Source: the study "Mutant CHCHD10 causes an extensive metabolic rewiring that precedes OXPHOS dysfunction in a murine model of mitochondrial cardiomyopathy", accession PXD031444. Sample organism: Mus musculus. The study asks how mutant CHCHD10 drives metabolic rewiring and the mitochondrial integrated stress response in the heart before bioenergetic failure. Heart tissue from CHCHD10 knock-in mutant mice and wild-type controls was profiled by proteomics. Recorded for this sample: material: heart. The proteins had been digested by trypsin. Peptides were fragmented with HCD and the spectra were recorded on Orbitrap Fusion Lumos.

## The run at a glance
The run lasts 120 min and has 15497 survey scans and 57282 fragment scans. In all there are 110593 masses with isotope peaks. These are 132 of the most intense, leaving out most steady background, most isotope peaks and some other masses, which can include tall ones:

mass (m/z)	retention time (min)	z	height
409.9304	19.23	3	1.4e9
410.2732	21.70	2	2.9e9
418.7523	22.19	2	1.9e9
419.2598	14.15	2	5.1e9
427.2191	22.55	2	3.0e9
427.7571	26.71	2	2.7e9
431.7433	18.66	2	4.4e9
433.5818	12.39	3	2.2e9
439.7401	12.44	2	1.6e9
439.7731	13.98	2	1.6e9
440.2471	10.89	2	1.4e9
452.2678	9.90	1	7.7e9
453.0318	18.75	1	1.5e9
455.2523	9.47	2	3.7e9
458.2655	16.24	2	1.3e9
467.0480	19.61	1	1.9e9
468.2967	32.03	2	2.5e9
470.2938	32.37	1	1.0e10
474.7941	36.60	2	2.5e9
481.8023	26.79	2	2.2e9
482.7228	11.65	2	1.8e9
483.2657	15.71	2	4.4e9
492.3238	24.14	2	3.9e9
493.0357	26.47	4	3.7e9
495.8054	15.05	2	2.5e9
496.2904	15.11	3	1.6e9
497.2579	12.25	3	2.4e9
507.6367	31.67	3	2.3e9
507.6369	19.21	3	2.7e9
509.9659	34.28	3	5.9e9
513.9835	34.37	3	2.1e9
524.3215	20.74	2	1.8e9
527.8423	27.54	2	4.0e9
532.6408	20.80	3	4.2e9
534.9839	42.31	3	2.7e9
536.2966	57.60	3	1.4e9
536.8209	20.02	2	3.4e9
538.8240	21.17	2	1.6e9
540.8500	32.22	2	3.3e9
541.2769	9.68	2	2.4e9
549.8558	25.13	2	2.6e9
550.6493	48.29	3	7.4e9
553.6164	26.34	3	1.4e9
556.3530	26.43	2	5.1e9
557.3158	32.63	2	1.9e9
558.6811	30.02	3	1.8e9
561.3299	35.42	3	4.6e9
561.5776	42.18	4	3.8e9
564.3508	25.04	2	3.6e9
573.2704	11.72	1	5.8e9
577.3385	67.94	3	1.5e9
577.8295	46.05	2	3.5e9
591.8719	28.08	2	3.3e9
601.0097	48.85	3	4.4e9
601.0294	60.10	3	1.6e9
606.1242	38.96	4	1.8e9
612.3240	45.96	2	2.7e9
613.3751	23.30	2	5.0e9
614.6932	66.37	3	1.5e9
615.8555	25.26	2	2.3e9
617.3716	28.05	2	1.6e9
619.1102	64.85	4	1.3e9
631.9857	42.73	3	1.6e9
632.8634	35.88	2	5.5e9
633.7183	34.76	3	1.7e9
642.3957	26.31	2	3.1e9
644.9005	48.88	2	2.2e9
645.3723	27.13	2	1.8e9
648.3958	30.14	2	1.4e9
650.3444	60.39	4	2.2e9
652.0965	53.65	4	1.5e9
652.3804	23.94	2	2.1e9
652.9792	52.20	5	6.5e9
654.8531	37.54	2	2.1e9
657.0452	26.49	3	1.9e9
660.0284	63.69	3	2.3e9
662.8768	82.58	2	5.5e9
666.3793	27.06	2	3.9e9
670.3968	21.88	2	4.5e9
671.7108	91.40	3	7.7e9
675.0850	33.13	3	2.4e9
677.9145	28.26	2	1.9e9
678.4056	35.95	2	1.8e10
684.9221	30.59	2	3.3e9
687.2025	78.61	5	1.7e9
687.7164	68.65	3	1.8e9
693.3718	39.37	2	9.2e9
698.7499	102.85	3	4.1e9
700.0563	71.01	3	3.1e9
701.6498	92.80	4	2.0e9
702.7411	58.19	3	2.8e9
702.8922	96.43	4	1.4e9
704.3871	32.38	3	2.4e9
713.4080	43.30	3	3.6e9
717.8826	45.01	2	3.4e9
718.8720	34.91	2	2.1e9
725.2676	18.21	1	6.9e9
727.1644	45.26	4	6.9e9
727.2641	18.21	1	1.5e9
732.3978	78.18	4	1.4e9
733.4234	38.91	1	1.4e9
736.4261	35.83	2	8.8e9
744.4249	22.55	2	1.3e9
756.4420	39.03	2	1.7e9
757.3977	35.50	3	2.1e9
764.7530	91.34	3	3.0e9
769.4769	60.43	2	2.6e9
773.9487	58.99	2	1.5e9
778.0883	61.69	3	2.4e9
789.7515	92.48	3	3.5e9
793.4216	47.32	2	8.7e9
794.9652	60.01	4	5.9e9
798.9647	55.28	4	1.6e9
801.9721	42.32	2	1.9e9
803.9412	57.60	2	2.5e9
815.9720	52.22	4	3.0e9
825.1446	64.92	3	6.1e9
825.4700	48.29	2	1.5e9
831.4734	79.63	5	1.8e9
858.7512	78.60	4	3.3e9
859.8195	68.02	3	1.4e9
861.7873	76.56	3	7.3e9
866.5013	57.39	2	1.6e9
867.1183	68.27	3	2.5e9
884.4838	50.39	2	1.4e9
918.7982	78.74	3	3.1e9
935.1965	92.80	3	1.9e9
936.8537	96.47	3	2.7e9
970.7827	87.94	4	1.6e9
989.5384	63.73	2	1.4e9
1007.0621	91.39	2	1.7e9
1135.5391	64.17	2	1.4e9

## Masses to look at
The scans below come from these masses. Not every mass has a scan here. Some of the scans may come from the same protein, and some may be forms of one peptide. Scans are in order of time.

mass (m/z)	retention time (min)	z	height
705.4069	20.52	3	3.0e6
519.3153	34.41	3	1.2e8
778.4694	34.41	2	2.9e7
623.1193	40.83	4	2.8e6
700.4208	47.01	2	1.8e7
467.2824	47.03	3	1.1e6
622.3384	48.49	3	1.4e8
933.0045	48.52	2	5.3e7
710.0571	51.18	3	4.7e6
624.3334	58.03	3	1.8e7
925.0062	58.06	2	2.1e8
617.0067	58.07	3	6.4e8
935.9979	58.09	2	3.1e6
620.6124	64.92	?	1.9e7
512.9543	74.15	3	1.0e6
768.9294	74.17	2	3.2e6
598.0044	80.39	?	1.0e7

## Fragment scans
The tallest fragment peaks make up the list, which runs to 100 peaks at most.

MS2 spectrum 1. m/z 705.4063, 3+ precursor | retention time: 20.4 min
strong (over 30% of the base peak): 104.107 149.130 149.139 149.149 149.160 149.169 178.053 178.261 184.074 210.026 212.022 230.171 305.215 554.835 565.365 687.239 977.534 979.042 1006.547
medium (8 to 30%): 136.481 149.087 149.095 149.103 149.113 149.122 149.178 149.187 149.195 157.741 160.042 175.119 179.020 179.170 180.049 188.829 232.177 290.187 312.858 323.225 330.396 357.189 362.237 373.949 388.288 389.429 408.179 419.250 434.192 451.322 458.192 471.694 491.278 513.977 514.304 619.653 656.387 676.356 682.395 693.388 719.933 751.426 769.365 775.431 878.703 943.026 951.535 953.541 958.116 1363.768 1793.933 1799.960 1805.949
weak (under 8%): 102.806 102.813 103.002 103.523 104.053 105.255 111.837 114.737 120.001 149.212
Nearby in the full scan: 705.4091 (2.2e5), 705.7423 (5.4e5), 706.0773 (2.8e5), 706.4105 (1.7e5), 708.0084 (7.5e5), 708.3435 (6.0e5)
Identified fragments: [(451.322, "y1+"), (565.365, "y2+"), (751.426, "y4+"), (1006.547, "y7+"), (719.933, "y8++"), (362.237, "b1+"), (491.278, "b2+"), (676.356, "b4+"), (554.835, "b5++"), (1363.768, "b8+"), (682.395, "b8++"), (775.431, "b10++"), (305.215, "intact tag")]
Peptide matches:
1. [+304.2071]-GEANK[+304.2071]PSAADNK[+304.2071], 0.99
Source protein: Microtubule-associated protein 6 (Map6, Q7TSJ2)

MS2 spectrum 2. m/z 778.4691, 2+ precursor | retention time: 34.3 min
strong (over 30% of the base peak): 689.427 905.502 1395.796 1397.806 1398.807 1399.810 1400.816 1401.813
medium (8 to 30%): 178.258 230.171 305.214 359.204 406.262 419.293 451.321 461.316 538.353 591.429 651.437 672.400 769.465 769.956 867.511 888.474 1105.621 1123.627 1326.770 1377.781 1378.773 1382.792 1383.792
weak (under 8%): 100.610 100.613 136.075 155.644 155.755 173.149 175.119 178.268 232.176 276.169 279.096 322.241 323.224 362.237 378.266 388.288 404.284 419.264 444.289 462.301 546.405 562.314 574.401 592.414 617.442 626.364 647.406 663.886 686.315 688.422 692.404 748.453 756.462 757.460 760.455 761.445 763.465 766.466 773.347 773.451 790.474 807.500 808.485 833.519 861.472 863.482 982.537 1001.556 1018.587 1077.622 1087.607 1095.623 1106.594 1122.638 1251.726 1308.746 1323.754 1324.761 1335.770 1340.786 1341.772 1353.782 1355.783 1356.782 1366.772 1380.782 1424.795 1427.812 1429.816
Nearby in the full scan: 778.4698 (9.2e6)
Identified fragments: [(451.321, "y1+"), (538.353, "y2+"), (651.437, "y3+"), (766.466, "y4+"), (867.511, "y5+"), (982.537, "y6+"), (1095.623, "y7+"), (461.316, "b1+"), (574.401, "b2+"), (689.427, "b3+"), (790.474, "b4+"), (905.502, "b5+"), (1018.587, "b6+"), (1105.621, "b7+"), (748.453, "y4-H2O+"), (672.400, "b3-NH3+"), (773.451, "b4-NH3+"), (888.474, "b5-NH3+"), (1001.556, "b6-NH3+"), (1087.607, "b7-H2O+"), (546.405, "a2+"), (1077.622, "a7+"), (769.465, "precursor-H2O++"), (769.956, "precursor-NH3++"), (305.214, "intact tag")]
Peptide matches:
1. [+304.2071]-RIDTDLSK[+304.2071], 0.99
Source protein: Succinate dehydrogenase [ubiquinone] iron-sulfur subunit, mitochondrial (Sdhb, Q9CQA3)

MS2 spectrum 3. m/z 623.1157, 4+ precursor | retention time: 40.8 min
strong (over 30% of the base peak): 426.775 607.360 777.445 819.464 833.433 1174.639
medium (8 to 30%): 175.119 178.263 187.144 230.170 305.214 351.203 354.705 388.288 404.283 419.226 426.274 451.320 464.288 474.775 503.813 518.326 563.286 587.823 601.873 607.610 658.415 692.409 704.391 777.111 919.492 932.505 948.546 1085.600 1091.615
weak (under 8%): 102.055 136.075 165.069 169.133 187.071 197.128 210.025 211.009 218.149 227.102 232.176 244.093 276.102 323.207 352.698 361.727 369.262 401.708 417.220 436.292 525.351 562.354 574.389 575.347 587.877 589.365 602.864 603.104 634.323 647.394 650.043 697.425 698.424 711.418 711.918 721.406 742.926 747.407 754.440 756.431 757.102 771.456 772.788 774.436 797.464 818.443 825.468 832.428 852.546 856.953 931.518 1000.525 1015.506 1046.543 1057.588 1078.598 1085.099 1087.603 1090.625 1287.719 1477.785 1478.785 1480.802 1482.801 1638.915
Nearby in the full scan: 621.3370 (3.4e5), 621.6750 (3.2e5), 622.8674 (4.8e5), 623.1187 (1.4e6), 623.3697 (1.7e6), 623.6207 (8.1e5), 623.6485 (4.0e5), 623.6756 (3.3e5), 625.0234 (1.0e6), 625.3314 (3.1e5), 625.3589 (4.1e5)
Identified fragments: [(175.119, "y1+"), (361.727, "y3++"), (948.546, "y5+"), (474.775, "y5++"), (1174.639, "y7+"), (587.823, "y7++"), (1287.719, "y8+"), (819.464, "y12++"), (369.262, "b1++"), (852.546, "b2+"), (426.775, "b2++"), (503.813, "b4++"), (601.873, "b6++"), (658.415, "b7++"), (771.456, "b9++"), (931.518, "y5-NH3+"), (698.424, "b8-NH3++"), (351.203, "int(PGPV)"), (464.288, "int(PGPVI)"), (774.436, "int(PEK[+304.2071]D)"), (1000.525, "int(PEPEK[+304.2071]D)"), (102.055, "immonium E"), (305.214, "intact tag")]
Peptide matches:
1. [+304.2071]-K[+304.2071]DPGPVIPEPEK[+304.2071]DR, 0.90
Source protein: Microtubule-associated protein 6 (Map6, Q7TSJ2)

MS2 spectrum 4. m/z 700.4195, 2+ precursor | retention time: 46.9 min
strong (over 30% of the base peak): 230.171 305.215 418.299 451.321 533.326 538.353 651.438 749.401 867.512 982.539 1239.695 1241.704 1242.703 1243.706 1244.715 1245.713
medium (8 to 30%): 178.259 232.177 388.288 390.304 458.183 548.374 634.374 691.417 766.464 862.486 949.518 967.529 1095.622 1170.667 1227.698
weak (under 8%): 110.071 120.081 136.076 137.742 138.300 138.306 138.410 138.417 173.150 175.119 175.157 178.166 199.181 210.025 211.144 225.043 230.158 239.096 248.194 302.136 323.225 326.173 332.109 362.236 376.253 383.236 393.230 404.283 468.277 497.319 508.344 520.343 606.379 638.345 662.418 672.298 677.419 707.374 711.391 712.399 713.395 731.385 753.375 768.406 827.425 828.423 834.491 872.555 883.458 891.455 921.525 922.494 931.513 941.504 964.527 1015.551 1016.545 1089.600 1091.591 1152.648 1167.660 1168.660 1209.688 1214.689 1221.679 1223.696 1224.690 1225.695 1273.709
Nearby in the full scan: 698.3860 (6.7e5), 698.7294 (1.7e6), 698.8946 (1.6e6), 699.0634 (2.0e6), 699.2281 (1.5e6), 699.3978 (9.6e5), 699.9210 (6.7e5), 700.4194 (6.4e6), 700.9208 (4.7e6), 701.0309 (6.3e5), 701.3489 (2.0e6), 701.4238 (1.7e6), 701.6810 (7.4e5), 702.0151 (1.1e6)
Relative to scan 2, the neutral mass is about 156.10 Da lighter. Recurring here: scan 2's y1+, y2+, y3+, y4+, y5+ and y6+. Shifted by that mass: that scan's b2+ to 418.299 (b1+ here), b3+ to 533.326 (b2+ here), b4+ to 634.374 (b3+ here), b5+ to 749.401 (b4+ here), b6+ to 862.486 (b5+ here).
Identified fragments: [(451.321, "y1+"), (538.353, "y2+"), (651.438, "y3+"), (766.464, "y4+"), (867.512, "y5+"), (982.539, "y6+"), (418.299, "b1+"), (533.326, "b2+"), (634.374, "b3+"), (749.401, "b4+"), (862.486, "b5+"), (949.518, "b6+"), (520.343, "y2-H2O+"), (964.527, "y6-H2O+"), (731.385, "b4-H2O+"), (931.513, "b6-H2O+"), (390.304, "a1+"), (606.379, "a3+"), (834.491, "a5+"), (921.525, "a6+"), (691.417, "precursor-H2O++"), (332.109, "int(DTD)"), (305.215, "intact tag")]
Peptide matches:
1. [+304.2071]-IDTDLSK[+304.2071], 0.99
Source protein: Succinate dehydrogenase [ubiquinone] iron-sulfur subunit, mitochondrial (Sdhb, Q9CQA3)

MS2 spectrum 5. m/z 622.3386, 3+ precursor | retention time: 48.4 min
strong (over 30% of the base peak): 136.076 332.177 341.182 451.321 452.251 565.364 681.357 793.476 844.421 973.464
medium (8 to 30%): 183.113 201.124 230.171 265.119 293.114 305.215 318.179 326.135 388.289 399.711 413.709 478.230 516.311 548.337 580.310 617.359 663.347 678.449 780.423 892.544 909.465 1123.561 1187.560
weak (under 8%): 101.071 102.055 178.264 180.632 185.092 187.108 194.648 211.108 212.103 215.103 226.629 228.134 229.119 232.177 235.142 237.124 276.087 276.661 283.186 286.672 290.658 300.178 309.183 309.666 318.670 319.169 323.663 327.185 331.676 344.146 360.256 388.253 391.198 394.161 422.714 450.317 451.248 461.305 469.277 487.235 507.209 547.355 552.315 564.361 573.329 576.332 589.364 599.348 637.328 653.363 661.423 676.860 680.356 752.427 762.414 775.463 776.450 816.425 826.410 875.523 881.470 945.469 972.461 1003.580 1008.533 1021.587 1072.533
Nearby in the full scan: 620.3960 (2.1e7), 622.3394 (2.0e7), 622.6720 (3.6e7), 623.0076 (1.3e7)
Identified fragments: [(451.321, "y1+"), (565.364, "y2+"), (283.186, "y2++"), (678.449, "y3+"), (793.476, "y4+"), (892.544, "y5+"), (1021.587, "y6+"), (452.251, "b1+"), (580.310, "b2+"), (681.357, "b3+"), (844.421, "b4+"), (973.464, "b5+"), (1072.533, "b6+"), (1187.560, "b7+"), (547.355, "y2-H2O+"), (548.337, "y2-NH3+"), (661.423, "y3-NH3+"), (775.463, "y4-H2O+"), (776.450, "y4-NH3+"), (875.523, "y5-NH3+"), (1003.580, "y6-H2O+"), (516.311, "b2-CH4SO+"), (617.359, "b3-CH4SO+"), (663.347, "b3-H2O+"), (780.423, "b4-CH4SO+"), (826.410, "b4-H2O+"), (909.465, "b5-CH4SO+"), (1008.533, "b6-CH4SO+"), (1123.561, "b7-CH4SO+"), (552.315, "a2+"), (653.363, "a3+"), (816.425, "a4+"), (945.469, "a5+"), (187.108, "int(VD-CO)"), (201.124, "int(EV-CO)"), (211.108, "int(EV-H2O)"), (215.103, "int(VD)"), (228.134, "int(LN)"), (229.119, "int(EV)"), (237.124, "int(TY-CO)"), (265.119, "int(TY)"), (293.114, "int(YE)"), (326.135, "int(EVD-H2O)"), (344.146, "int(EVD)"), (394.161, "int(TYE)"), (507.209, "int(YEVD)"), (101.071, "immonium Q"), (102.055, "immonium E"), (136.076, "immonium Y"), (305.215, "intact tag")]
Peptide matches:
1. [+304.2071]-M[+15.9949]QTYEVDLNK[+304.2071], 0.99
Source protein: Succinate dehydrogenase [ubiquinone] iron-sulfur subunit, mitochondrial (Sdhb, Q9CQA3)

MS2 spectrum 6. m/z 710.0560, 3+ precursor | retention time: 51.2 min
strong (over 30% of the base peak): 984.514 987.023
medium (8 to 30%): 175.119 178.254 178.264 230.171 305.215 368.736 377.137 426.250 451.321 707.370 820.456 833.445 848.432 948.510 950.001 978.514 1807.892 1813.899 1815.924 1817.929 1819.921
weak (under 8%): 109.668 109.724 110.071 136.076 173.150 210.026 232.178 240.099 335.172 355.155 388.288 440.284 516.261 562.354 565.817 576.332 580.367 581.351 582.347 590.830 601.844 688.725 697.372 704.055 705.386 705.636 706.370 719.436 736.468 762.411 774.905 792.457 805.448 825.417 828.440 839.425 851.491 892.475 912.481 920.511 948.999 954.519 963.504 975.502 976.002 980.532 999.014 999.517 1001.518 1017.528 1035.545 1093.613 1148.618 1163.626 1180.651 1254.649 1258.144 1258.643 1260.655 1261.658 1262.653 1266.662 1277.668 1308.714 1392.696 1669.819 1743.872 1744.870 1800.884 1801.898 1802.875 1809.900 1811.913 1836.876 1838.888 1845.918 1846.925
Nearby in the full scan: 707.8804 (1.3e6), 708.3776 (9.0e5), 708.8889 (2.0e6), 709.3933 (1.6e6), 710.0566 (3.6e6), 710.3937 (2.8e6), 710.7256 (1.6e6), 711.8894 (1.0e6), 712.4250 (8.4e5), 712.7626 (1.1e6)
Identified fragments: [(451.321, "y1+"), (580.367, "y2+"), (736.468, "y3+"), (368.736, "y3++"), (851.491, "y4+"), (426.250, "y4++"), (980.532, "y5+"), (1093.613, "y6+"), (1180.651, "y7+"), (590.830, "y7++"), (1308.714, "y8+"), (707.370, "b3+"), (820.456, "b4+"), (948.510, "b5+"), (1035.545, "b6+"), (1148.618, "b7+"), (1277.668, "b8+"), (1392.696, "b9+"), (774.905, "b10++"), (839.425, "b11++"), (562.354, "y2-H2O+"), (719.436, "y3-NH3+"), (963.504, "y5-NH3+"), (1163.626, "y7-NH3+"), (1017.528, "b6-H2O+"), (1260.655, "b8-NH3+"), (792.457, "a4+"), (920.511, "a5+"), (704.055, "precursor-H2O+++"), (136.076, "immonium Y"), (305.215, "intact tag"), (1261.658, "b8-NH3+ 13C"), (1262.653, "b8-NH3+ 13C2")]
Peptide matches:
1. [+304.2071]-QQ[-17.0265]YLQSIEDREK[+304.2071], 0.35
2. [+304.2071]-Q[-17.0265]QYLQSIEDREK[+304.2071], 0.35
3. another sequence or form, 0.30
Too few site-determining ions to place the modification firmly.
Source protein: Succinate dehydrogenase [ubiquinone] iron-sulfur subunit, mitochondrial (Sdhb, Q9CQA3), if the peptide is right

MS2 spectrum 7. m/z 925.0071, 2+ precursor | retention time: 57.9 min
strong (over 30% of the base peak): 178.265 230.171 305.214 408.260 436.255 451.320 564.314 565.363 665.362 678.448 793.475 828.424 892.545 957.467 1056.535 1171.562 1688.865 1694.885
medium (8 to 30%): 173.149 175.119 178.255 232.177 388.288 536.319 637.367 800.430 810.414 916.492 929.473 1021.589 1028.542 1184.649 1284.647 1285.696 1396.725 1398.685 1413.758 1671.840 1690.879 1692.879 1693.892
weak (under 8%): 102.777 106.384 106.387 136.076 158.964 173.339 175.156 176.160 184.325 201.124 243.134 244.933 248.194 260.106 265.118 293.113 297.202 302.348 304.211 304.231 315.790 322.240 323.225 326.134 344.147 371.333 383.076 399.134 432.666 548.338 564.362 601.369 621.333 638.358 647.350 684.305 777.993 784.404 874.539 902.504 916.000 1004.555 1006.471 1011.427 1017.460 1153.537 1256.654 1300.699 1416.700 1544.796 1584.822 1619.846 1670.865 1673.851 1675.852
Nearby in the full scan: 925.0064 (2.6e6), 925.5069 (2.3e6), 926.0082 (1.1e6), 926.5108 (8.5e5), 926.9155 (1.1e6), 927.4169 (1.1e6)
Compared with scan 5, this peptide measures about 15.99 Da lighter. Shared peaks include scan 5's y1+, y2+, y3+, y4+, y5+ and y6+. Shifted by that mass: scan 5's b1+ to 436.255, b2+ to 564.314, b3+ to 665.362, b4+ to 828.424, b5+ to 957.467.
Identified fragments: [(451.320, "y1+"), (565.363, "y2+"), (678.448, "y3+"), (793.475, "y4+"), (892.545, "y5+"), (1021.589, "y6+"), (1184.649, "y7+"), (1285.696, "y8+"), (1413.758, "y9+"), (436.255, "b1+"), (564.314, "b2+"), (665.362, "b3+"), (828.424, "b4+"), (957.467, "b5+"), (1056.535, "b6+"), (1171.562, "b7+"), (1284.647, "b8+"), (1398.685, "b9+"), (548.338, "y2-NH3+"), (874.539, "y5-H2O+"), (1004.555, "y6-NH3+"), (1396.725, "y9-NH3+"), (647.350, "b3-H2O+"), (810.414, "b4-H2O+"), (408.260, "a1+"), (536.319, "a2+"), (637.367, "a3+"), (800.430, "a4+"), (929.473, "a5+"), (1028.542, "a6+"), (1256.654, "a8+"), (916.000, "precursor-H2O++"), (916.492, "precursor-NH3++"), (265.118, "int(TY)"), (293.113, "int(YE)"), (326.134, "int(EVD-H2O)"), (344.147, "int(EVD)"), (136.076, "immonium Y"), (305.214, "intact tag")]
Peptide matches:
1. [+304.2071]-MQTYEVDLNK[+304.2071], 0.99
Source protein: Succinate dehydrogenase [ubiquinone] iron-sulfur subunit, mitochondrial (Sdhb, Q9CQA3)

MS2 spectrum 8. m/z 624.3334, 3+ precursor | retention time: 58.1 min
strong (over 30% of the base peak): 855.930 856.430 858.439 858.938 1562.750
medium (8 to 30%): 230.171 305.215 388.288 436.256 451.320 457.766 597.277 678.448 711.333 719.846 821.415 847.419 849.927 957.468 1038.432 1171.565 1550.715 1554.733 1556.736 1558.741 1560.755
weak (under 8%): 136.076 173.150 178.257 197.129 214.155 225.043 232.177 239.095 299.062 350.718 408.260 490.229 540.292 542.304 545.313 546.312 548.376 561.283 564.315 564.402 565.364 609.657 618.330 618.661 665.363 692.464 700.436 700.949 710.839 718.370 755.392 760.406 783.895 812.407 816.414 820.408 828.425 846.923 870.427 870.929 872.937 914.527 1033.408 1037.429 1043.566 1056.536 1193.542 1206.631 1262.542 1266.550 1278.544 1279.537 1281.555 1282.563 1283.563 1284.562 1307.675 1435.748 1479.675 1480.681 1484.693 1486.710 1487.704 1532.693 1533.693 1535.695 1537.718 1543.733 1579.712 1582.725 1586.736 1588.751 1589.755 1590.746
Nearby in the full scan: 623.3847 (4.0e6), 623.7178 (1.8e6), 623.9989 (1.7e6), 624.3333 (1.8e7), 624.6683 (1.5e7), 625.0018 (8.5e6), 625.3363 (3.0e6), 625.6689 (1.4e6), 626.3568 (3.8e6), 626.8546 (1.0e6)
Identified fragments: [(451.320, "y1+"), (565.364, "y2+"), (678.448, "y3+"), (914.527, "y5+"), (457.766, "y5++"), (1043.566, "y6+"), (1206.631, "y7+"), (1307.675, "y8+"), (1435.748, "y9+"), (718.370, "y9++"), (436.256, "b1+"), (564.315, "b2+"), (665.363, "b3+"), (828.425, "b4+"), (957.468, "b5+"), (1056.536, "b6+"), (1193.542, "b7+"), (408.260, "a1+"), (618.330, "precursor-H2O+++"), (618.661, "precursor-NH3+++"), (136.076, "immonium Y"), (305.215, "intact tag")]
Peptide matches:
1. [+304.2071]-MQTYEVDLNK[+304.2071] + a sodium ion in place of a proton (+21.982 Da) (site open), 0.40
2. another sequence or form, 0.60
Source protein: Succinate dehydrogenase [ubiquinone] iron-sulfur subunit, mitochondrial (Sdhb, Q9CQA3), if the peptide is right

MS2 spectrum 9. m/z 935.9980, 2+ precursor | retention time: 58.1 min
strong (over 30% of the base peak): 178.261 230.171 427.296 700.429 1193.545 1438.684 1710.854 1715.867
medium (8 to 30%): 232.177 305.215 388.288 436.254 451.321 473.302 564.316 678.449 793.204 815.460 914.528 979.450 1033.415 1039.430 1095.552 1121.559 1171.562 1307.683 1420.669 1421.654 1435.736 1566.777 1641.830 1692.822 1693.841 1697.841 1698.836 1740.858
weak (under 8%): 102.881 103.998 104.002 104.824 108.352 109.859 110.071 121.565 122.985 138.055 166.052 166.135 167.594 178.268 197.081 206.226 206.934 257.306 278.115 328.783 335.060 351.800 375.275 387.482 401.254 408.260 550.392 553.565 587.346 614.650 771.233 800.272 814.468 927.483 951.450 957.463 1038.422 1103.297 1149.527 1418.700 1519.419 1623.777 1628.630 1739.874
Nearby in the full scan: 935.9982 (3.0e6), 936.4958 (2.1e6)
Compared with scan 7, the neutral mass is about 21.98 Da heavier. Shared peaks include that scan's b1+, b2+, b5+, y1+ and y3+. Moved by the same mass: that scan's b7+ to 1193.545, b9+ to 1420.669, y4+ to 815.460, y5+ to 914.528, y8+ to 1307.683.
Identified fragments: [(451.321, "y1+"), (678.449, "y3+"), (815.460, "y4+"), (914.528, "y5+"), (1307.683, "y8+"), (1435.736, "y9+"), (436.254, "b1+"), (564.316, "b2+"), (957.463, "b5+"), (1193.545, "b7+"), (1420.669, "b9+"), (1418.700, "y9-NH3+"), (408.260, "a1+"), (927.483, "precursor-NH3++"), (305.215, "intact tag")]
Peptide matches:
1. [+304.2071]-MQTYEVDLNK[+304.2071] with a sodium ion in place of a proton (+21.982 Da); the site is not settled, 0.90
Source protein: Succinate dehydrogenase [ubiquinone] iron-sulfur subunit, mitochondrial (Sdhb, Q9CQA3)

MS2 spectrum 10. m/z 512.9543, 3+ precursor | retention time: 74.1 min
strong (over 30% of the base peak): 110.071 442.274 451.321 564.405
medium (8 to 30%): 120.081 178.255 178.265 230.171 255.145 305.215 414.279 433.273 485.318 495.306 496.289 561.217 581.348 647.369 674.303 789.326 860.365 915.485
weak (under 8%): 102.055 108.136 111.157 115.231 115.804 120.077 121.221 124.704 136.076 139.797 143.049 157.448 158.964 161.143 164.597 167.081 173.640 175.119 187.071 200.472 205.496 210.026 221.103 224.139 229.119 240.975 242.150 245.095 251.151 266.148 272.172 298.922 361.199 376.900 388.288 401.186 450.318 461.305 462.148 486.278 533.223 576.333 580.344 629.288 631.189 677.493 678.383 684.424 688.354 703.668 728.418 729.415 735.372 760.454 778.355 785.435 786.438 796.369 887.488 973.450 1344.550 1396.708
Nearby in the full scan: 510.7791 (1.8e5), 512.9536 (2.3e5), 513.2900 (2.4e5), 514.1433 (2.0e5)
Identified fragments: [(451.321, "y1+"), (564.405, "y2+"), (677.493, "y3+"), (462.148, "b4+"), (561.217, "b5+"), (674.303, "b6+"), (789.326, "b7+"), (860.365, "b8+"), (973.450, "b9+"), (796.369, "b8-CH4SO+"), (533.223, "a5+"), (401.186, "int(GPM[+15.9949]V)"), (305.215, "intact tag")]
Peptide matches:
1. C[+57.0215]GPM[+15.9949]VLDALIK[+304.2071], 0.85
2. C[+57.0215]GP[+15.9949]MVLDALIK[+304.2071], 0.10
Too few site-determining ions to place the modification firmly.
Source protein: Succinate dehydrogenase [ubiquinone] iron-sulfur subunit, mitochondrial (Sdhb, Q9CQA3)

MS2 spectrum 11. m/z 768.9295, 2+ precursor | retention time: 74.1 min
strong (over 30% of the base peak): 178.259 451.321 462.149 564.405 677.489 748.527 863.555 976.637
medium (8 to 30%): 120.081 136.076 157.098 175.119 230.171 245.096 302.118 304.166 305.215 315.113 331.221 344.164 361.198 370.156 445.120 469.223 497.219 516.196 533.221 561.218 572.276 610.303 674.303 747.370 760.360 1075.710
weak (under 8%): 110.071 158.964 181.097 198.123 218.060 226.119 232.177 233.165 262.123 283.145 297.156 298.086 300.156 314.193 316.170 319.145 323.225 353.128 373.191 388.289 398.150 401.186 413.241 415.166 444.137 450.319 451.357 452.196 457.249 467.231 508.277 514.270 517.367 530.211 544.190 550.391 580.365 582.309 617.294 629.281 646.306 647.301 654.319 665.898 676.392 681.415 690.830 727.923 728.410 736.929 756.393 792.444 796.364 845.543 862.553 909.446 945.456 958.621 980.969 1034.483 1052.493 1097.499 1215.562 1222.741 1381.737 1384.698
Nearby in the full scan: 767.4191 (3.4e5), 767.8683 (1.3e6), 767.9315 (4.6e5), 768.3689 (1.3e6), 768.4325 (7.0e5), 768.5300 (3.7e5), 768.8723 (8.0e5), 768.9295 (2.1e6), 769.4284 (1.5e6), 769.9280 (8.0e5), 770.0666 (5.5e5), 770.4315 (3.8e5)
Same neutral mass as scan 10, in a different charge state and at about the same time. The peaks in common include scan 10's b4+, b5+, b6+, y1+, y2+ and y3+.
Identified fragments: [(451.321, "y1+"), (564.405, "y2+"), (677.489, "y3+"), (748.527, "y4+"), (863.555, "y5+"), (976.637, "y6+"), (1075.710, "y7+"), (1222.741, "y8+"), (218.060, "b2+"), (315.113, "b3+"), (462.149, "b4+"), (561.218, "b5+"), (674.303, "b6+"), (845.543, "y5-H2O+"), (958.621, "y6-H2O+"), (398.150, "b4-CH4SO+"), (444.137, "b4-H2O+"), (497.219, "b5-CH4SO+"), (610.303, "b6-CH4SO+"), (796.364, "b8-CH4SO+"), (909.446, "b9-CH4SO+"), (533.221, "a5+"), (646.306, "a6+"), (736.929, "precursor-CH4SO++"), (245.096, "int(PM[+15.9949])"), (300.156, "int(LDA)"), (302.118, "int(GPM[+15.9949])"), (344.164, "int(PM[+15.9949]V)"), (401.186, "int(GPM[+15.9949]V)"), (413.241, "int(LDAL)"), (457.249, "int(PM[+15.9949]VL)"), (572.276, "int(PM[+15.9949]VLD)"), (305.215, "intact tag")]
Peptide matches:
1. C[+57.0215]GPM[+15.9949]VLDALIK[+304.2071], 0.99
Source protein: Succinate dehydrogenase [ubiquinone] iron-sulfur subunit, mitochondrial (Sdhb, Q9CQA3)

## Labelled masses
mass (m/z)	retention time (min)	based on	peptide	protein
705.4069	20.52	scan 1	[+304.2071]-GEANK[+304.2071]PSAADNK[+304.2071]	Map6
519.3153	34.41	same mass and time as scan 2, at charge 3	[+304.2071]-RIDTDLSK[+304.2071]	Sdhb
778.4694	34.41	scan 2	[+304.2071]-RIDTDLSK[+304.2071]	Sdhb
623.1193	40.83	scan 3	[+304.2071]-K[+304.2071]DPGPVIPEPEK[+304.2071]DR	Map6
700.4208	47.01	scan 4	[+304.2071]-IDTDLSK[+304.2071]	Sdhb
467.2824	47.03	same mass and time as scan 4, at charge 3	[+304.2071]-IDTDLSK[+304.2071]	Sdhb
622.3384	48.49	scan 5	[+304.2071]-M[+15.9949]QTYEVDLNK[+304.2071]	Sdhb
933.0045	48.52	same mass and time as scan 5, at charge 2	[+304.2071]-M[+15.9949]QTYEVDLNK[+304.2071]	Sdhb
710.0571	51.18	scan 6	[+304.2071]-QQ[-17.0265]YLQSIEDREK[+304.2071] (only a guess)	Sdhb, if the peptide is right
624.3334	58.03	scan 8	[+304.2071]-MQTYEVDLNK[+304.2071] + a sodium ion in place of a proton (+21.982 Da) (site open) (only a guess)	Sdhb, if the peptide is right
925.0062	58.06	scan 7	[+304.2071]-MQTYEVDLNK[+304.2071]	Sdhb
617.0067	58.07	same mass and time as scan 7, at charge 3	[+304.2071]-MQTYEVDLNK[+304.2071]	Sdhb
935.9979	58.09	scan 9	[+304.2071]-MQTYEVDLNK[+304.2071] + a sodium ion in place of a proton (+21.982 Da) (site open)	Sdhb
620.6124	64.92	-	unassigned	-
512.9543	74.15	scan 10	C[+57.0215]GPM[+15.9949]VLDALIK[+304.2071] (site uncertain)	Sdhb
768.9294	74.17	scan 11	C[+57.0215]GPM[+15.9949]VLDALIK[+304.2071]	Sdhb
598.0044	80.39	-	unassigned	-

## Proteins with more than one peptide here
- Scans 1 and 3: 2 peptides of Microtubule-associated protein 6 (Map6, Q7TSJ2). These scans cover residues 471-482 and 717-730 of its 906 residues.
- Scans 2, 4, 5, 7, 9, 10 and 11: 4 peptides of Succinate dehydrogenase [ubiquinone] iron-sulfur subunit, mitochondrial (Sdhb, Q9CQA3). These scans cover residues 60-80 and 118-125 of its 282 residues. Scans 6 and 8 may belong here too.